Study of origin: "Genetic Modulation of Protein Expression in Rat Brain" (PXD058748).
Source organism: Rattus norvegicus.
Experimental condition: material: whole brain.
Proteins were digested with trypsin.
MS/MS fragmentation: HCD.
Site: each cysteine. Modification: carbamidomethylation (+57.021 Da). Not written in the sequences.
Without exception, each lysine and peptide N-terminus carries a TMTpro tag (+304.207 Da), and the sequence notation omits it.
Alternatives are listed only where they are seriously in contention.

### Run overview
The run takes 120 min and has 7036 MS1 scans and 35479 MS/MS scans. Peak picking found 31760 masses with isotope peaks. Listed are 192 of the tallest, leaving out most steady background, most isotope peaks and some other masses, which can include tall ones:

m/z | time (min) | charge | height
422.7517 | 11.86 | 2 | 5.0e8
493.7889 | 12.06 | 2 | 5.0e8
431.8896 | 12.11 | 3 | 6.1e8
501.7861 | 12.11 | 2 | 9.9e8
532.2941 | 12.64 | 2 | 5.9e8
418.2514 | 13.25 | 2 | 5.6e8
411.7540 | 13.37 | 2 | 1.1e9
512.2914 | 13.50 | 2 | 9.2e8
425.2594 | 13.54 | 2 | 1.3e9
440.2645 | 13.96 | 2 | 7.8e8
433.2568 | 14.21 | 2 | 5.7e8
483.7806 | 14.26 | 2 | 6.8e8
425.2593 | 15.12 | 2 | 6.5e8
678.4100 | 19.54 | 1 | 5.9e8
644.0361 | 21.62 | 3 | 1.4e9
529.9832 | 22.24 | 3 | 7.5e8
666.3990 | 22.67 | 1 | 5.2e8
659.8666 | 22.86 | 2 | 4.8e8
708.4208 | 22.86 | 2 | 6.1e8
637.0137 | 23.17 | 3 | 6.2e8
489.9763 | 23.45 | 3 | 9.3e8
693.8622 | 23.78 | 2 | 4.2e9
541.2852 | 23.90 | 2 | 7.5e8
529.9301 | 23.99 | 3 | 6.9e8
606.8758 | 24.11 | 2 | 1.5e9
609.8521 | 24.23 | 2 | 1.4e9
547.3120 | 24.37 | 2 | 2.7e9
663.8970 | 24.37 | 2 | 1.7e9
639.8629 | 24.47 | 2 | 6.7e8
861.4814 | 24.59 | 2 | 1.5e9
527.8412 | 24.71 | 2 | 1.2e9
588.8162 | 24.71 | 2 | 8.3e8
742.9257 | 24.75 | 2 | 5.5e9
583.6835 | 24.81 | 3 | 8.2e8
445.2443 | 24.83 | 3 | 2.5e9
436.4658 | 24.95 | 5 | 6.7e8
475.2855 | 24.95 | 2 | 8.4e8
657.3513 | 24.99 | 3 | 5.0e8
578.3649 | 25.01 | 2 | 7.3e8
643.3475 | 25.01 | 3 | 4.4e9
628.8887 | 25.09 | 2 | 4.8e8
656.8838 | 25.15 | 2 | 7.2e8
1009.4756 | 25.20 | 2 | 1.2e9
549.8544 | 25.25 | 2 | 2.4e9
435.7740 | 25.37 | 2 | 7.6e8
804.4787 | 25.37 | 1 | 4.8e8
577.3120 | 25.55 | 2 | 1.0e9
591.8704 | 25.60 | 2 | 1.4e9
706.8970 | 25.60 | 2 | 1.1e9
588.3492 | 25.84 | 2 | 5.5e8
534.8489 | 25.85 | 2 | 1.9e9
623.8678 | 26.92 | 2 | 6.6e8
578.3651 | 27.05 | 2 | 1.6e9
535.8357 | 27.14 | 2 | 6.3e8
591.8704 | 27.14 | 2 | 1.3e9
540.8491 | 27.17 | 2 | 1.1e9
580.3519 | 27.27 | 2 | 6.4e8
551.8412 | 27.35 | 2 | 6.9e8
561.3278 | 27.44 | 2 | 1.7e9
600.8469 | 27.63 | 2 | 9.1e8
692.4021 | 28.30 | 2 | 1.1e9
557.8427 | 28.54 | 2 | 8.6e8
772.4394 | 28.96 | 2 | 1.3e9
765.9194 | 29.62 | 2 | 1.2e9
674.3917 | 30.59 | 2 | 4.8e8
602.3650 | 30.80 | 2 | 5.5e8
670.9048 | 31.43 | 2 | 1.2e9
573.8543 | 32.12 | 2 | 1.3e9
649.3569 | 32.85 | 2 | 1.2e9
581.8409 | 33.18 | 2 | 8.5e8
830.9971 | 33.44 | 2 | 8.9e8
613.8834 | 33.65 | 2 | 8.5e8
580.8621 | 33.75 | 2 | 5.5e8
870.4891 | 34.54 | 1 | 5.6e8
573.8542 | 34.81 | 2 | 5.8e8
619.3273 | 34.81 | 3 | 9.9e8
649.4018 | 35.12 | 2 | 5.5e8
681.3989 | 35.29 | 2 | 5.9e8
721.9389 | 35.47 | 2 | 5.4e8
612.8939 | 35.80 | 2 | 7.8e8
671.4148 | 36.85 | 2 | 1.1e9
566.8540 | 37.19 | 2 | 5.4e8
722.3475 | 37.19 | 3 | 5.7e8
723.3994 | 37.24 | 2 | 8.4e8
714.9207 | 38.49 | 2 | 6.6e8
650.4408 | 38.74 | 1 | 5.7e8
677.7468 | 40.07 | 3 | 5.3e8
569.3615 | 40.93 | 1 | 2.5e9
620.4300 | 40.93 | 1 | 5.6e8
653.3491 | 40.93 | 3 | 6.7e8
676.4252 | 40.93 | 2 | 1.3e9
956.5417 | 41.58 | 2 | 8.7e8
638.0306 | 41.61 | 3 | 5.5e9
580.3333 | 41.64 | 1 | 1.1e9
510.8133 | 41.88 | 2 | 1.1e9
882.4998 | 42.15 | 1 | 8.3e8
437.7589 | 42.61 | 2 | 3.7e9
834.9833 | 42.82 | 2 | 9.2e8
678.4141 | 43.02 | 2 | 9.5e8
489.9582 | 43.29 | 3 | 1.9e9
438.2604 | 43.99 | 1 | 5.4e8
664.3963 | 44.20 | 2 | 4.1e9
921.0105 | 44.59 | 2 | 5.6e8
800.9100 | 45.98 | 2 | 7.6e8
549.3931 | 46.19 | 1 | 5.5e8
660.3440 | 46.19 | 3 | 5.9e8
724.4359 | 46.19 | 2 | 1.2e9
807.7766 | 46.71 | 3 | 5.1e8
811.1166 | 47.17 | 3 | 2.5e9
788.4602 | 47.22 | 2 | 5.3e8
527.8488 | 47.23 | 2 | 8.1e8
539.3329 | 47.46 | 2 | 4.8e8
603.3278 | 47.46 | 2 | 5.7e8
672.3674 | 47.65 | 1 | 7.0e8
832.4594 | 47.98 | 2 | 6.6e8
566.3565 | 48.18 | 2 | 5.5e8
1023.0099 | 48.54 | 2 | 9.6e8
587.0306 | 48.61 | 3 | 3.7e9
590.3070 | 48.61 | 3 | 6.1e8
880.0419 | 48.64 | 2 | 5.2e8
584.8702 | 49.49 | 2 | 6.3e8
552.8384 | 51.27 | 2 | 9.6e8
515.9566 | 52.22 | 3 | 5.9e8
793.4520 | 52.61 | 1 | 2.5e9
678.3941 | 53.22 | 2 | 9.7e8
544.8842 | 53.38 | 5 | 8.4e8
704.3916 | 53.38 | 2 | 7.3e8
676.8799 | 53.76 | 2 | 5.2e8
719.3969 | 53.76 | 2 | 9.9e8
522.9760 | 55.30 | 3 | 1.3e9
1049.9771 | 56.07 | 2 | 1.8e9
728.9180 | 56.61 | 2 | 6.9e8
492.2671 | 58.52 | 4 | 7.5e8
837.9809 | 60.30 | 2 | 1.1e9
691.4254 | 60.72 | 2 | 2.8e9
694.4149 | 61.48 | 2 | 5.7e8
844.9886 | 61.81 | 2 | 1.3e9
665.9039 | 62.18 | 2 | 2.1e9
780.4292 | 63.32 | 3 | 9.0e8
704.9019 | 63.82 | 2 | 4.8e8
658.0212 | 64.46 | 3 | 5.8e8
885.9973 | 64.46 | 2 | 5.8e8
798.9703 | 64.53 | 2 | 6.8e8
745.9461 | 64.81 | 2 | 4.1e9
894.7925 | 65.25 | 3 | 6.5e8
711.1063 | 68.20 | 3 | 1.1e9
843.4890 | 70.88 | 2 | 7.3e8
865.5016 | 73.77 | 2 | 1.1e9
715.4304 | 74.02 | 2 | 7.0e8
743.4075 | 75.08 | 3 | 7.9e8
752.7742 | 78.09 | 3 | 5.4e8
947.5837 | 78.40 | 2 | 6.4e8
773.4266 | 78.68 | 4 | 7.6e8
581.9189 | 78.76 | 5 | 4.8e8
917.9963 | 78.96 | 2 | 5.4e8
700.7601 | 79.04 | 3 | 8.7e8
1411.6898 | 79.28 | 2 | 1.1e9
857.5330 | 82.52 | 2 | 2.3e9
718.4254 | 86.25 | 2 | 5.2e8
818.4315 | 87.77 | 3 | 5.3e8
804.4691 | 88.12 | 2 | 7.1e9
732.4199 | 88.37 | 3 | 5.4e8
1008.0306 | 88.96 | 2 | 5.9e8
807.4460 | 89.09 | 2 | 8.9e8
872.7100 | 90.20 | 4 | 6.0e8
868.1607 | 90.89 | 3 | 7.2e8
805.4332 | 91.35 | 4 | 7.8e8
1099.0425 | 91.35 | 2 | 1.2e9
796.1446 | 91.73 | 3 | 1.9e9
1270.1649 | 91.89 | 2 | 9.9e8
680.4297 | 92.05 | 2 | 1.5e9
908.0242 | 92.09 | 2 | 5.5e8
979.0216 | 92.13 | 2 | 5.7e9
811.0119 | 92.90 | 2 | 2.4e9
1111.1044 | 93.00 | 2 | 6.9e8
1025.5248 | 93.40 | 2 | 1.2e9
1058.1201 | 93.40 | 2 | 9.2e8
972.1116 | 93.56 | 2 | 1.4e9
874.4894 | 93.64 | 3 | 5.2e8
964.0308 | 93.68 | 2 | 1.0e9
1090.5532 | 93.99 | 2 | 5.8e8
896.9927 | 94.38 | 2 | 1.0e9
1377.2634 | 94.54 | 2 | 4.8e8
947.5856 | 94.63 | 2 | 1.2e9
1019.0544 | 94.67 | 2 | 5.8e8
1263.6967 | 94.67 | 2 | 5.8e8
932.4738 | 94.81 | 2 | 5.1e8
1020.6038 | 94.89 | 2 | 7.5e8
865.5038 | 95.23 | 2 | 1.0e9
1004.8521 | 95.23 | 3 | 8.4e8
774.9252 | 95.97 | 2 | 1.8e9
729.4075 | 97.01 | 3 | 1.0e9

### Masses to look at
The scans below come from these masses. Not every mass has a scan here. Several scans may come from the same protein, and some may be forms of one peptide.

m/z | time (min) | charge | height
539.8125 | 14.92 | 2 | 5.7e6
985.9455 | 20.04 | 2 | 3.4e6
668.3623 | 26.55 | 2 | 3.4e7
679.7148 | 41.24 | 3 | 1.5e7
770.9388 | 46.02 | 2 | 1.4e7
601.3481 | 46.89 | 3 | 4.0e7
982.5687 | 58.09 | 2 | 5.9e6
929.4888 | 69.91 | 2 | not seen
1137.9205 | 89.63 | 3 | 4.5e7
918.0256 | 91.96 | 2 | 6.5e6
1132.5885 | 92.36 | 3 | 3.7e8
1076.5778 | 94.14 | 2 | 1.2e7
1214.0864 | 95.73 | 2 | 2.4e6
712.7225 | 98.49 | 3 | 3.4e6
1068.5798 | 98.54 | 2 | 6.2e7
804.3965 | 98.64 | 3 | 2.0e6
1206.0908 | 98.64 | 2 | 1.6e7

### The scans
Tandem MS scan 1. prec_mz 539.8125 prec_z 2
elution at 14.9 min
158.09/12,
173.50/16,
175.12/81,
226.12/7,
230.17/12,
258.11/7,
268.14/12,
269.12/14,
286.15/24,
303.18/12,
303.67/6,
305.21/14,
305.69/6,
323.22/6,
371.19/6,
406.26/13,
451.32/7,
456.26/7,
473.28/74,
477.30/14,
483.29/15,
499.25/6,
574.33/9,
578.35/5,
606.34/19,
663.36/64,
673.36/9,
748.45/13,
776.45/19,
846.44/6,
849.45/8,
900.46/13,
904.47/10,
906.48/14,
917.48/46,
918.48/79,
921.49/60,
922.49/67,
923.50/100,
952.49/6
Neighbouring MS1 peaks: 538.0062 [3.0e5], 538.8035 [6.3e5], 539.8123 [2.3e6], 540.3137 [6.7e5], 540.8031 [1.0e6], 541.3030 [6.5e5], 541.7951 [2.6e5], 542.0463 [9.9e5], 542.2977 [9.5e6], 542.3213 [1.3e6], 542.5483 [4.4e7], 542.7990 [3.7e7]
Candidate peptides: {"TAEGLQR": "99%"}
From: Junction mediating and regulatory protein, p53 cofactor (Jmy, M0R8J3)
Fragment assignments: y1+ = 175.12, y2+ = 303.18, y4+ = 473.28, y6+ = 673.36, b1+ = 406.26, b2+ = 477.30, b3+ = 606.34, b4+ = 663.36, b5+ = 776.45, y1-NH3+ = 158.09, y2-NH3+ = 286.15, y4-NH3+ = 456.26, a3+ = 578.35, a5+ = 748.45, int AEG = 258.11, int AEGL = 371.19, tag ion = 305.21

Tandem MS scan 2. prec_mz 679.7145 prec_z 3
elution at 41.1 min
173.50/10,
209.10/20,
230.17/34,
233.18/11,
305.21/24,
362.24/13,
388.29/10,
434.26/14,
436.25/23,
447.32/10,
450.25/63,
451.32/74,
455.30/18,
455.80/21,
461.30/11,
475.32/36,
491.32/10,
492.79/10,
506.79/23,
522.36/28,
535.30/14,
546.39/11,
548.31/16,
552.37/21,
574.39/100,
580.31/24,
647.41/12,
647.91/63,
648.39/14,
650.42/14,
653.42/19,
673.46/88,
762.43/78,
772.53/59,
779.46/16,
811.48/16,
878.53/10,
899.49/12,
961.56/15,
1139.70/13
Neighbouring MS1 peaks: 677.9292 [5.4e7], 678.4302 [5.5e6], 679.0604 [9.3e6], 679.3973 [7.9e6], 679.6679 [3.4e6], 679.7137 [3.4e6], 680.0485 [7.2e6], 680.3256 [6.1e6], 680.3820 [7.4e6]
Candidate peptides: {"ETLNHLM[Oxidation]VEQAK": "99%"}
From: Unconventional myosin-Va (Myo5a, Q9QYF3)
Fragment assignments: y1+ = 451.32, y2+ = 522.36, y3+ = 650.42, y4+ = 779.46, y5+ = 878.53, b1+ = 434.26, b2+ = 535.30, b3+ = 648.39, b4+ = 762.43, b5+ = 899.49, b5++ = 450.25, b6++ = 506.79, b7++ = 580.31, y6-CH4SO+ = 961.56, tag ion = 305.21

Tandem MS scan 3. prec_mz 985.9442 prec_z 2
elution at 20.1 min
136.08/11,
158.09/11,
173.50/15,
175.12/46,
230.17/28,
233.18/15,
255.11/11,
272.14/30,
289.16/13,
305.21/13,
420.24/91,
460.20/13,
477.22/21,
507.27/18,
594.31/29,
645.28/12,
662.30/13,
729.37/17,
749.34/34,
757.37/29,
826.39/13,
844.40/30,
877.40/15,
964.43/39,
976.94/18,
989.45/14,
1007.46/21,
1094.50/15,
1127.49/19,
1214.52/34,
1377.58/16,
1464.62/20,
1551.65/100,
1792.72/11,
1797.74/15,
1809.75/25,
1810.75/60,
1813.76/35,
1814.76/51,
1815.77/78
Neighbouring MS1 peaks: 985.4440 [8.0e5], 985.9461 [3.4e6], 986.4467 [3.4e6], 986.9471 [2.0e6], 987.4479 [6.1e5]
Candidate peptides: {"DSSYSYSQSGQGMNR": "99%"}
From: BAG cochaperone 4 (Bag4, A0ABZ3NN99)
Fragment assignments: y1+ = 175.12, y2+ = 289.16, y4+ = 477.22, y6+ = 662.30, y7+ = 749.34, y8+ = 877.40, y9+ = 964.43, y10+ = 1127.49, y11+ = 1214.52, y12+ = 1377.58, y13+ = 1464.62, y14+ = 1551.65, b1+ = 420.24, b2+ = 507.27, b3+ = 594.31, b4+ = 757.37, b5+ = 844.40, b6+ = 1007.46, b7+ = 1094.50, y1-NH3+ = 158.09, y2-NH3+ = 272.14, y4-NH3+ = 460.20, y6-NH3+ = 645.28, b5-H2O+ = 826.39, b6-H2O+ = 989.45, a4+ = 729.37, parent-H2O++ = 976.94, imm(Y) = 136.08, tag ion = 305.21

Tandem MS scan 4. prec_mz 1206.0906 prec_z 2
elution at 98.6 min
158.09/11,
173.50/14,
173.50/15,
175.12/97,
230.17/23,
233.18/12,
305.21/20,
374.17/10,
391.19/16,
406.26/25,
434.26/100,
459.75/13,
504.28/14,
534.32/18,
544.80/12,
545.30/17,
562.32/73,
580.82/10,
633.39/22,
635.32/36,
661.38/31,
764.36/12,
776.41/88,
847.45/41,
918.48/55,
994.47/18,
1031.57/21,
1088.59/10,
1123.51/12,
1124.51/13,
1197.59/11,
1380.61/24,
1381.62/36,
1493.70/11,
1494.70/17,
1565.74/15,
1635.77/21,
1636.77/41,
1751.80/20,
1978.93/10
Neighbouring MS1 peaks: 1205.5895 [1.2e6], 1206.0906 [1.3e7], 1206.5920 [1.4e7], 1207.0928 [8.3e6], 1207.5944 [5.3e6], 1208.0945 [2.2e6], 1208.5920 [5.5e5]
Candidate peptides: {"EQVDAALGAEEMVEMLTDR": "99%"}
From: Dynactin subunit 1 (Dctn1, P28023)
Fragment assignments: y1+ = 175.12, y3+ = 391.19, y4+ = 504.28, y5+ = 635.32, y6+ = 764.36, y8+ = 994.47, y9+ = 1123.51, y12+ = 1380.61, y13+ = 1493.70, y15+ = 1635.77, b1+ = 434.26, b2+ = 562.32, b3+ = 661.38, b4+ = 776.41, b5+ = 847.45, b6+ = 918.48, b7+ = 1031.57, b8+ = 1088.59, y1-NH3+ = 158.09, y3-NH3+ = 374.17, a1+ = 406.26, a2+ = 534.32, a3+ = 633.39, parent-NH3++ = 1197.59, tag ion = 305.21, y9+ 13C = 1124.51, y12+ 13C = 1381.62, y13+ 13C = 1494.70, y15+ 13C = 1636.77

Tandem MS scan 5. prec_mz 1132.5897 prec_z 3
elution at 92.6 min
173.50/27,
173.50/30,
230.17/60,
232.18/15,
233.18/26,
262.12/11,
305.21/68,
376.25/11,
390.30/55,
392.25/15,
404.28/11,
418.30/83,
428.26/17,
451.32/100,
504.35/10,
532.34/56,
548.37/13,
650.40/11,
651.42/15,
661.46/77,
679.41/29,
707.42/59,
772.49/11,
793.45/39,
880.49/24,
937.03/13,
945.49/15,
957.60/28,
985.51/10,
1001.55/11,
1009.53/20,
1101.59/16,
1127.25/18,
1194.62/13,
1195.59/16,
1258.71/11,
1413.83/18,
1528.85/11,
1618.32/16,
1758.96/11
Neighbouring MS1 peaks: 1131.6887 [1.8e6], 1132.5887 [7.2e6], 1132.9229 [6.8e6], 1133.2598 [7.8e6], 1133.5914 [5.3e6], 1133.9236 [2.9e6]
Candidate peptides: {"LNFNSEGEAEELMVDNWRPAQPLK": "99%"}
From: Carbonic anhydrase 2 (Ca2, P27139)
Fragment assignments: y1+ = 451.32, y3+ = 661.46, y6+ = 957.60, y8++ = 650.40, y9+ = 1413.83, y9++ = 707.42, y10+ = 1528.85, y12+ = 1758.96, b1+ = 418.30, b2+ = 532.34, b3+ = 679.41, b4+ = 793.45, b5+ = 880.49, b6+ = 1009.53, b8+ = 1195.59, y4-NH3+ = 772.49, a1+ = 390.30, a2+ = 504.35, a3+ = 651.42, int NF = 262.12, tag ion = 305.21

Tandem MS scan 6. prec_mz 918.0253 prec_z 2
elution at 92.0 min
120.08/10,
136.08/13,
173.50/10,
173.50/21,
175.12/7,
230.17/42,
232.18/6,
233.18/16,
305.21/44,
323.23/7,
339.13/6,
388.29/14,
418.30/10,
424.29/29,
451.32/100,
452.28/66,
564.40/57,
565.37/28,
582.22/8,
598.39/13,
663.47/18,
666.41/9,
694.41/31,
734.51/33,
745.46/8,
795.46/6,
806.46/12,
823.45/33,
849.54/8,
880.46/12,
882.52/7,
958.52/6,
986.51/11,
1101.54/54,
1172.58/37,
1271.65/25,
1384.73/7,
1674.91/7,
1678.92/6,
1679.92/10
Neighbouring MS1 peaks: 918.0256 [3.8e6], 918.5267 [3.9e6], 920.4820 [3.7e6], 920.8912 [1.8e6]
Candidate peptides: {"FLEEYDAVLK": "99%"}
From: Solute carrier family 39 member 10 (Slc39a10, D4A517)
Fragment assignments: y1+ = 451.32, y2+ = 564.40, y3+ = 663.47, y4+ = 734.51, y5+ = 849.54, b1+ = 452.28, b2+ = 565.37, b3+ = 694.41, b4+ = 823.45, b5+ = 986.51, b6+ = 1101.54, b7+ = 1172.58, b8+ = 1271.65, b9+ = 1384.73, a1+ = 424.29, a3+ = 666.41, a4+ = 795.46, a5+ = 958.52, imm(F) = 120.08, imm(Y) = 136.08, tag ion = 305.21

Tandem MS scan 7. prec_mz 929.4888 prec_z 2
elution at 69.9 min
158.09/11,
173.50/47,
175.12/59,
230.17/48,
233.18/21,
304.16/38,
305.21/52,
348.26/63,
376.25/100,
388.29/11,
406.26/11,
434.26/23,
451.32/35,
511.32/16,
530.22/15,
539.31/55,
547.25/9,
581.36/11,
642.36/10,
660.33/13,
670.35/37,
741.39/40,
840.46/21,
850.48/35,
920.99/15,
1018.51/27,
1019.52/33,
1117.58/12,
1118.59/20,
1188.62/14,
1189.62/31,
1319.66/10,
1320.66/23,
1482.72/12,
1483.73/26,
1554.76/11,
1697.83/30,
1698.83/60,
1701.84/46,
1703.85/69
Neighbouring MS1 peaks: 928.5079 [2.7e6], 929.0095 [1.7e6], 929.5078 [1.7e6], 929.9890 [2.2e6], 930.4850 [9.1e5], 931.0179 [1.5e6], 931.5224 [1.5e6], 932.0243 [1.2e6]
Candidate peptides: {"AYMAVGSLTINEER": "99%"}
From: Glutamate receptor ionotropic, NMDA 2B (Grin2b, Q00960)
Fragment assignments: y1+ = 175.12, y2+ = 304.16, y4+ = 547.25, y5+ = 660.33, y9+ = 1018.51, y10+ = 1117.58, y11+ = 1188.62, y12+ = 1319.66, y13+ = 1482.72, b1+ = 376.25, b2+ = 539.31, b3+ = 670.35, b4+ = 741.39, b5+ = 840.46, y1-NH3+ = 158.09, y4-NH3+ = 530.22, a1+ = 348.26, a2+ = 511.32, a3+ = 642.36, tag ion = 305.21, y9+ 13C = 1019.52

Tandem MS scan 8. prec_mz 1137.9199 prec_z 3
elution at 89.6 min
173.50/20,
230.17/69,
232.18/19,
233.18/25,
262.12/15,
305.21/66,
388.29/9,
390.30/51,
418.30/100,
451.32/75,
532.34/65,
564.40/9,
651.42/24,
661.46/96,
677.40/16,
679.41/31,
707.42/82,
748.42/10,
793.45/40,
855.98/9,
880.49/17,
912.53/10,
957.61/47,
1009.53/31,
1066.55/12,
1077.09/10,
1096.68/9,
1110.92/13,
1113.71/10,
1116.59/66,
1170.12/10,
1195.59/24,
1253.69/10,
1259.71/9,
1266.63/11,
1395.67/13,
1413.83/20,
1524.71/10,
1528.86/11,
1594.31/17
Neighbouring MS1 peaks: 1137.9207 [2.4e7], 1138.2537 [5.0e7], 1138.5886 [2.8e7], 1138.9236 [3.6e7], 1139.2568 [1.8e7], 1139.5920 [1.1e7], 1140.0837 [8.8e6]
Compared with scan 5, the neutral mass is about 15.99 Da heavier. The peaks in common include scan 5's b6+, b8+, y1+, y3+, y6+, y9+, y9++ and y10+.
Candidate peptides: {"LNFNSEGEAEELM[Oxidation]VDNWRPAQPLK": "99%"}
From: Carbonic anhydrase 2 (Ca2, P27139)
Fragment assignments: y1+ = 451.32, y2+ = 564.40, y3+ = 661.46, y6+ = 957.61, y7+ = 1113.71, y9+ = 1413.83, y9++ = 707.42, y10+ = 1528.86, b1+ = 418.30, b2+ = 532.34, b3+ = 679.41, b4+ = 793.45, b5+ = 880.49, b6+ = 1009.53, b7+ = 1066.55, b8+ = 1195.59, b9+ = 1266.63, b10+ = 1395.67, b11+ = 1524.71, y7-NH3+ = 1096.68, a1+ = 390.30, a3+ = 651.42, parent-CH4SO+++ = 1116.59, int NF = 262.12, tag ion = 305.21

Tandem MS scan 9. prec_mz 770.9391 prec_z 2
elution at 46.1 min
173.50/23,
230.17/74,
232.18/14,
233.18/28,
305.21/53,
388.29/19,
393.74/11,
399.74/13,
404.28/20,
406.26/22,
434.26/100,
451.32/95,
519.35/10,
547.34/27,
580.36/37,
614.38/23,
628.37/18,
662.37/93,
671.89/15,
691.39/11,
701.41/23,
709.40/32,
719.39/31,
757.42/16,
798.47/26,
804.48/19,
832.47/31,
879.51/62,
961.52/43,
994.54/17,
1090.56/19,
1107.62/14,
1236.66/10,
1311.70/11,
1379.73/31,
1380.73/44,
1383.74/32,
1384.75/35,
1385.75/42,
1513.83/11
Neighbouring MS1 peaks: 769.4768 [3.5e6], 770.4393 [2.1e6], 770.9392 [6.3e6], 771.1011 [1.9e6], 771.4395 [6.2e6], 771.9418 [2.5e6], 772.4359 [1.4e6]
Candidate peptides: {"EIDGLEEK": "99%"}
From: Coiled-coil domain-containing protein 167 (Ccdc167, A0ABK0M027)
Fragment assignments: y1+ = 451.32, y2+ = 580.36, y3+ = 709.40, y5+ = 879.51, y6+ = 994.54, y7+ = 1107.62, b1+ = 434.26, b2+ = 547.34, b3+ = 662.37, b4+ = 719.39, b5+ = 832.47, b6+ = 961.52, b7+ = 1090.56, y3-H2O+ = 691.39, y4-H2O+ = 804.48, a1+ = 406.26, a2+ = 519.35, tag ion = 305.21

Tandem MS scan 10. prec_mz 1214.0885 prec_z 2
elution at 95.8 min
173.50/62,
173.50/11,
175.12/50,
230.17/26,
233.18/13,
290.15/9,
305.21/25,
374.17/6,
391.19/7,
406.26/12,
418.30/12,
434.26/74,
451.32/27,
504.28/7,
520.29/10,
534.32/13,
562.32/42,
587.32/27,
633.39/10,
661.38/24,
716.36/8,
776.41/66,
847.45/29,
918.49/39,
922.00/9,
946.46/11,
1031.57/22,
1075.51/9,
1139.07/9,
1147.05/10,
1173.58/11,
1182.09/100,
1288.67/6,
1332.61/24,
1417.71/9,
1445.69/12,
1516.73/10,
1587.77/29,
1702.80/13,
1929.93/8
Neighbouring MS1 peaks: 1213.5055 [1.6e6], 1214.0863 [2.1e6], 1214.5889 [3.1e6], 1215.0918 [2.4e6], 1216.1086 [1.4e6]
Relative to scan 4, this peptide measures about 16.00 Da heavier. Recurring here: scan 4's b3+, b4+, b5+, b6+, b7+, y1+, y3+ and y4+.
Candidate peptides: {"EQVDAALGAEEM[Oxidation]VEMLTDR": "65%", "EQVDAALGAEEMVEM[Oxidation]LTDR": "30%"}
From: Dynactin subunit 1 (Dctn1, P28023)
Fragment assignments, taking the likeliest candidate: y1+ = 175.12, y2+ = 290.15, y3+ = 391.19, y4+ = 504.28, b1+ = 434.26, b2+ = 562.32, b3+ = 661.38, b4+ = 776.41, b5+ = 847.45, b6+ = 918.49, b7+ = 1031.57, b10+ = 1288.67, b11+ = 1417.71, y3-NH3+ = 374.17, y8-CH4SO+ = 946.46, y9-CH4SO+ = 1075.51, y12-CH4SO+ = 1332.61, y13-CH4SO+ = 1445.69, y14-CH4SO+ = 1516.73, y15-CH4SO+ = 1587.77, y16-CH4SO+ = 1702.80, y18-CH4SO+ = 1929.93, a1+ = 406.26, a2+ = 534.32, a3+ = 633.39, parent-CH4SO++ = 1182.09, tag ion = 305.21

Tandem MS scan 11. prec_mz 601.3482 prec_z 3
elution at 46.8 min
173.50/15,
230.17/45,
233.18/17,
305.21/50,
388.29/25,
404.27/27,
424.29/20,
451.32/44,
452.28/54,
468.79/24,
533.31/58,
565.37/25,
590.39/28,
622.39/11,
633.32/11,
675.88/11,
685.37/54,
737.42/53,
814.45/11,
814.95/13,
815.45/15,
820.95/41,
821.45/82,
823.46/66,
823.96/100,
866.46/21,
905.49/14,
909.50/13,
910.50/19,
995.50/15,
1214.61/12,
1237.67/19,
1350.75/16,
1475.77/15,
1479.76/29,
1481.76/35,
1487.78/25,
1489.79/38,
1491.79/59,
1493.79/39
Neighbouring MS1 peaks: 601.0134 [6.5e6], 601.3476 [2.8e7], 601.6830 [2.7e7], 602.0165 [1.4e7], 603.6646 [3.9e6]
Candidate peptides: {"FLGDEETVRK": "99%"}
From: Phosphoglycerate mutase 1 (Pgam1, P25113) (or a close relative)
Fragment assignments: y1+ = 451.32, y4++ = 404.27, y5++ = 468.79, y6++ = 533.31, y8+ = 1237.67, y9+ = 1350.75, y9++ = 675.88, b1+ = 452.28, b2+ = 565.37, b3+ = 622.39, b4+ = 737.42, b5+ = 866.46, b6+ = 995.50, y2-NH3+ = 590.39, a1+ = 424.29, tag ion = 305.21

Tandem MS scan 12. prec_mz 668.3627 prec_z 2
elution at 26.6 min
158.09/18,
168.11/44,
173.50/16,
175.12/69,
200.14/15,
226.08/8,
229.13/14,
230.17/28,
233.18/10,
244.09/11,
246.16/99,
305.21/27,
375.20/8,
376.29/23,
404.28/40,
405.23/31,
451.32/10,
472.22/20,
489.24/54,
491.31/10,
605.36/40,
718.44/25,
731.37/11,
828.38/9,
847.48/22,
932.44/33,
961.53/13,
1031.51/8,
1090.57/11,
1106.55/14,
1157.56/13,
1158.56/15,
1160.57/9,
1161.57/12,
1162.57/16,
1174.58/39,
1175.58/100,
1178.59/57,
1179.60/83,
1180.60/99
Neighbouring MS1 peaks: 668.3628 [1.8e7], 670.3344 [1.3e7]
Candidate peptides: {"VSNLENEAR": "99%"}
From: Laminin subunit gamma-1 (Lamc1, F1MAA7)
Fragment assignments: y1+ = 175.12, y2+ = 246.16, y3+ = 375.20, y4+ = 489.24, y6+ = 731.37, y8+ = 932.44, b1+ = 404.28, b2+ = 491.31, b3+ = 605.36, b4+ = 718.44, b5+ = 847.48, b6+ = 961.53, b7+ = 1090.57, y1-NH3+ = 158.09, y2-NH3+ = 229.13, y4-NH3+ = 472.22, y7-NH3+ = 828.38, a1+ = 376.29, int EN-H2O = 226.08, int EN = 244.09, tag ion = 305.21

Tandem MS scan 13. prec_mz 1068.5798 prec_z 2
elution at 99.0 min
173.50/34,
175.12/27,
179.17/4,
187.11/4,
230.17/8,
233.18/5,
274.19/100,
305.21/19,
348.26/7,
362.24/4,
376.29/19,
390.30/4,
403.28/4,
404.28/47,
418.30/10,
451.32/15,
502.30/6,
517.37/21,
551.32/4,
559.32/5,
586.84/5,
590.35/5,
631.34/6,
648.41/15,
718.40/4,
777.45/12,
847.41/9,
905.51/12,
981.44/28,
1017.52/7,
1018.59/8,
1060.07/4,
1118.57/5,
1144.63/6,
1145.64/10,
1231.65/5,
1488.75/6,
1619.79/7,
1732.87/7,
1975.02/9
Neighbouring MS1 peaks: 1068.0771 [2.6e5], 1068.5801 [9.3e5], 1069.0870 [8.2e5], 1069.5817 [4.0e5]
Candidate peptides: {"VLMEQLTAVSEELDVR": "99%"}
From: Unconventional myosin-Va (Myo5a, Q9QYF3)
Fragment assignments: y1+ = 175.12, y2+ = 274.19, y4+ = 502.30, y5+ = 631.34, y7+ = 847.41, y9+ = 1017.52, y10+ = 1118.57, y11+ = 1231.65, y13+ = 1488.75, y14+ = 1619.79, y15+ = 1732.87, b1+ = 404.28, b2+ = 517.37, b3+ = 648.41, b4+ = 777.45, b5+ = 905.51, b6+ = 1018.59, a1+ = 376.29, parent-NH3++ = 1060.07, int VS = 187.11, tag ion = 305.21
Looks chimeric with: GIDQCIPLFVEAALER (2+), giving y5+ = 559.32, b3+ = 590.35, b4+ = 718.40, y10+ = 1144.63

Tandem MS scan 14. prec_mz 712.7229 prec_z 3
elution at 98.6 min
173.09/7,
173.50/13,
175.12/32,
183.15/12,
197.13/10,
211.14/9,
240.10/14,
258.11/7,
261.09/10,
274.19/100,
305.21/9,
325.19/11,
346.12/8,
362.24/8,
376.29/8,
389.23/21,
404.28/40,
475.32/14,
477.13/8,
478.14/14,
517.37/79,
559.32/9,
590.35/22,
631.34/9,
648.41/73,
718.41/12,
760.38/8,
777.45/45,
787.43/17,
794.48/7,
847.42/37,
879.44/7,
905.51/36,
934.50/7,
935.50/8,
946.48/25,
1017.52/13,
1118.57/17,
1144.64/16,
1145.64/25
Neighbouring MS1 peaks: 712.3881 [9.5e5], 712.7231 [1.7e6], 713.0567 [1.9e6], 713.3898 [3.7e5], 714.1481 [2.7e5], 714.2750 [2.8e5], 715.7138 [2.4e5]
The same neutral mass as scan 13, in a different charge state and at about the same time. Shared peaks include scan 13's b4+, b5+, y1+, y2+, y5+, y7+, y9+ and y10+.
Candidate peptides: {"VLMEQLTAVSEELDVR": "99%"}
From: Unconventional myosin-Va (Myo5a, Q9QYF3)
Fragment assignments: y1+ = 175.12, y2+ = 274.19, y5+ = 631.34, y6+ = 760.38, y7+ = 847.42, y8+ = 946.48, y9+ = 1017.52, y10+ = 1118.57, b1+ = 404.28, b2+ = 517.37, b3+ = 648.41, b4+ = 777.45, b5+ = 905.51, a1+ = 376.29, int TA = 173.09, int EQ-H2O = 240.10, int EQ = 258.11, int ME = 261.09, int SEE = 346.12, tag ion = 305.21

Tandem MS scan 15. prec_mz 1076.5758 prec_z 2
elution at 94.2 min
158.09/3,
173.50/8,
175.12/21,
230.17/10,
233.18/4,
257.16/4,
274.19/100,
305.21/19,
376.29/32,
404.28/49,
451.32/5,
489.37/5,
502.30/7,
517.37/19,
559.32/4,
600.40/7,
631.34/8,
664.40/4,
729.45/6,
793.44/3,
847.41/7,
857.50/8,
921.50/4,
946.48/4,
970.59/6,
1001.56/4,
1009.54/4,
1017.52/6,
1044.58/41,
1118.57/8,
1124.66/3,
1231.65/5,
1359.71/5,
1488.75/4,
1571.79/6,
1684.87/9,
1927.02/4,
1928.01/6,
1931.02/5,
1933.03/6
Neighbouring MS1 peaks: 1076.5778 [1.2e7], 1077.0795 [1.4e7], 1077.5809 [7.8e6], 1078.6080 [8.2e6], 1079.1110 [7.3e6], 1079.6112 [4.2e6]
Relative to scan 14, the neutral mass is about 15.99 Da heavier. Shared peaks include that scan's b2+, y1+, y2+, y5+, y7+, y8+, y9+ and y10+. Moved by the same mass: that scan's b3+ to 664.40, b4+ to 793.44, b5+ to 921.50.
Candidate peptides: {"VLM[Oxidation]EQLTAVSEELDVR": "99%"}
From: Unconventional myosin-Va (Myo5a, Q9QYF3)
Fragment assignments: y1+ = 175.12, y2+ = 274.19, y4+ = 502.30, y5+ = 631.34, y7+ = 847.41, y8+ = 946.48, y9+ = 1017.52, y10+ = 1118.57, y11+ = 1231.65, y12+ = 1359.71, y13+ = 1488.75, b1+ = 404.28, b2+ = 517.37, b3+ = 664.40, b4+ = 793.44, b5+ = 921.50, y1-NH3+ = 158.09, y2-NH3+ = 257.16, y14-CH4SO+ = 1571.79, y15-CH4SO+ = 1684.87, b3-CH4SO+ = 600.40, b4-CH4SO+ = 729.45, b5-CH4SO+ = 857.50, b6-CH4SO+ = 970.59, a1+ = 376.29, a2+ = 489.37, parent-CH4SO++ = 1044.58, tag ion = 305.21

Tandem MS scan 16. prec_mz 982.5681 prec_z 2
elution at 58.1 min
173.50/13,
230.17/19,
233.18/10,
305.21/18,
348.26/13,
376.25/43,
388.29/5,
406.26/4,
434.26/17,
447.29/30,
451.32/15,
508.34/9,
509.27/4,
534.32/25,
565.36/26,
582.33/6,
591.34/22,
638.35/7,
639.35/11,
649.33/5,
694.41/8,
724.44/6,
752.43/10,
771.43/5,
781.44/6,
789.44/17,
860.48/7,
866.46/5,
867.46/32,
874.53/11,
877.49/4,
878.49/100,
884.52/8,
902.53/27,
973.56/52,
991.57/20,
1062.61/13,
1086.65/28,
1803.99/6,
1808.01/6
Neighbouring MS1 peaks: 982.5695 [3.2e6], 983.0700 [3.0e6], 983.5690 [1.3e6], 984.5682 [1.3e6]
Candidate peptides: {"AASGPTLALPSEGGK": "99%"}
From: Potassium channel subfamily T member 2 (Kcnt2, Q6UVM4)
Fragment assignments: y1+ = 451.32, y2+ = 508.34, y3+ = 565.36, y4+ = 694.41, y5+ = 781.44, y6+ = 878.49, y7+ = 991.57, y8+ = 1062.61, b1+ = 376.25, b2+ = 447.29, b3+ = 534.32, b4+ = 591.34, b6+ = 789.44, b7+ = 902.53, b8+ = 973.56, b9+ = 1086.65, y6-H2O+ = 860.48, b6-H2O+ = 771.43, b7-H2O+ = 884.52, a1+ = 348.26, a7+ = 874.53, tag ion = 305.21

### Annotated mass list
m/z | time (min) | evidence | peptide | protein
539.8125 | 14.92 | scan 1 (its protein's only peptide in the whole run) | TAEGLQR | Jmy (rests on one peptide)
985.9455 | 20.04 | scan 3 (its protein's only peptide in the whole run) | DSSYSYSQSGQGMNR | Bag4 (rests on one peptide)
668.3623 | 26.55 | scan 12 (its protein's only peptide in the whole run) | VSNLENEAR | Lamc1 (rests on one peptide)
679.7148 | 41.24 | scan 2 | ETLNHLM[Oxidation]VEQAK | Myo5a
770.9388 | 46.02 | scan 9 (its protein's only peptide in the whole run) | EIDGLEEK | Ccdc167 (rests on one peptide)
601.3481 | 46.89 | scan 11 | FLGDEETVRK | Pgam1 (or a close relative)
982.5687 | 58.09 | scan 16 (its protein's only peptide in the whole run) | AASGPTLALPSEGGK | Kcnt2 (rests on one peptide)
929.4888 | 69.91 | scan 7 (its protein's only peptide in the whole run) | AYMAVGSLTINEER | Grin2b (rests on one peptide)
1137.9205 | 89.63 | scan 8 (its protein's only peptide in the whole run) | LNFNSEGEAEELM[Oxidation]VDNWRPAQPLK | Ca2 (rests on one peptide)
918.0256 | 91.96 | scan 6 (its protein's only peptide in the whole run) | FLEEYDAVLK | Slc39a10 (rests on one peptide)
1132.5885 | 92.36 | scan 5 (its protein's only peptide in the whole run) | LNFNSEGEAEELMVDNWRPAQPLK | Ca2 (rests on one peptide)
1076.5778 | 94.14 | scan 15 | VLM[Oxidation]EQLTAVSEELDVR | Myo5a
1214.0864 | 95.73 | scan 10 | EQVDAALGAEEM[Oxidation]VEMLTDR (site uncertain) | Dctn1
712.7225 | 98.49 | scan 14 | VLMEQLTAVSEELDVR | Myo5a
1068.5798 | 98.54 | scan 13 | VLMEQLTAVSEELDVR | Myo5a
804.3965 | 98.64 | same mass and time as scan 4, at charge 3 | EQVDAALGAEEMVEMLTDR | Dctn1
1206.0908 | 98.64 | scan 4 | EQVDAALGAEEMVEMLTDR | Dctn1

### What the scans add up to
- Scans 2, 13, 14 and 15: 2 peptides of Unconventional myosin-Va (Myo5a, Q9QYF3). These scans cover residues 1039-1050 and 1247-1262 of its 1828 residues.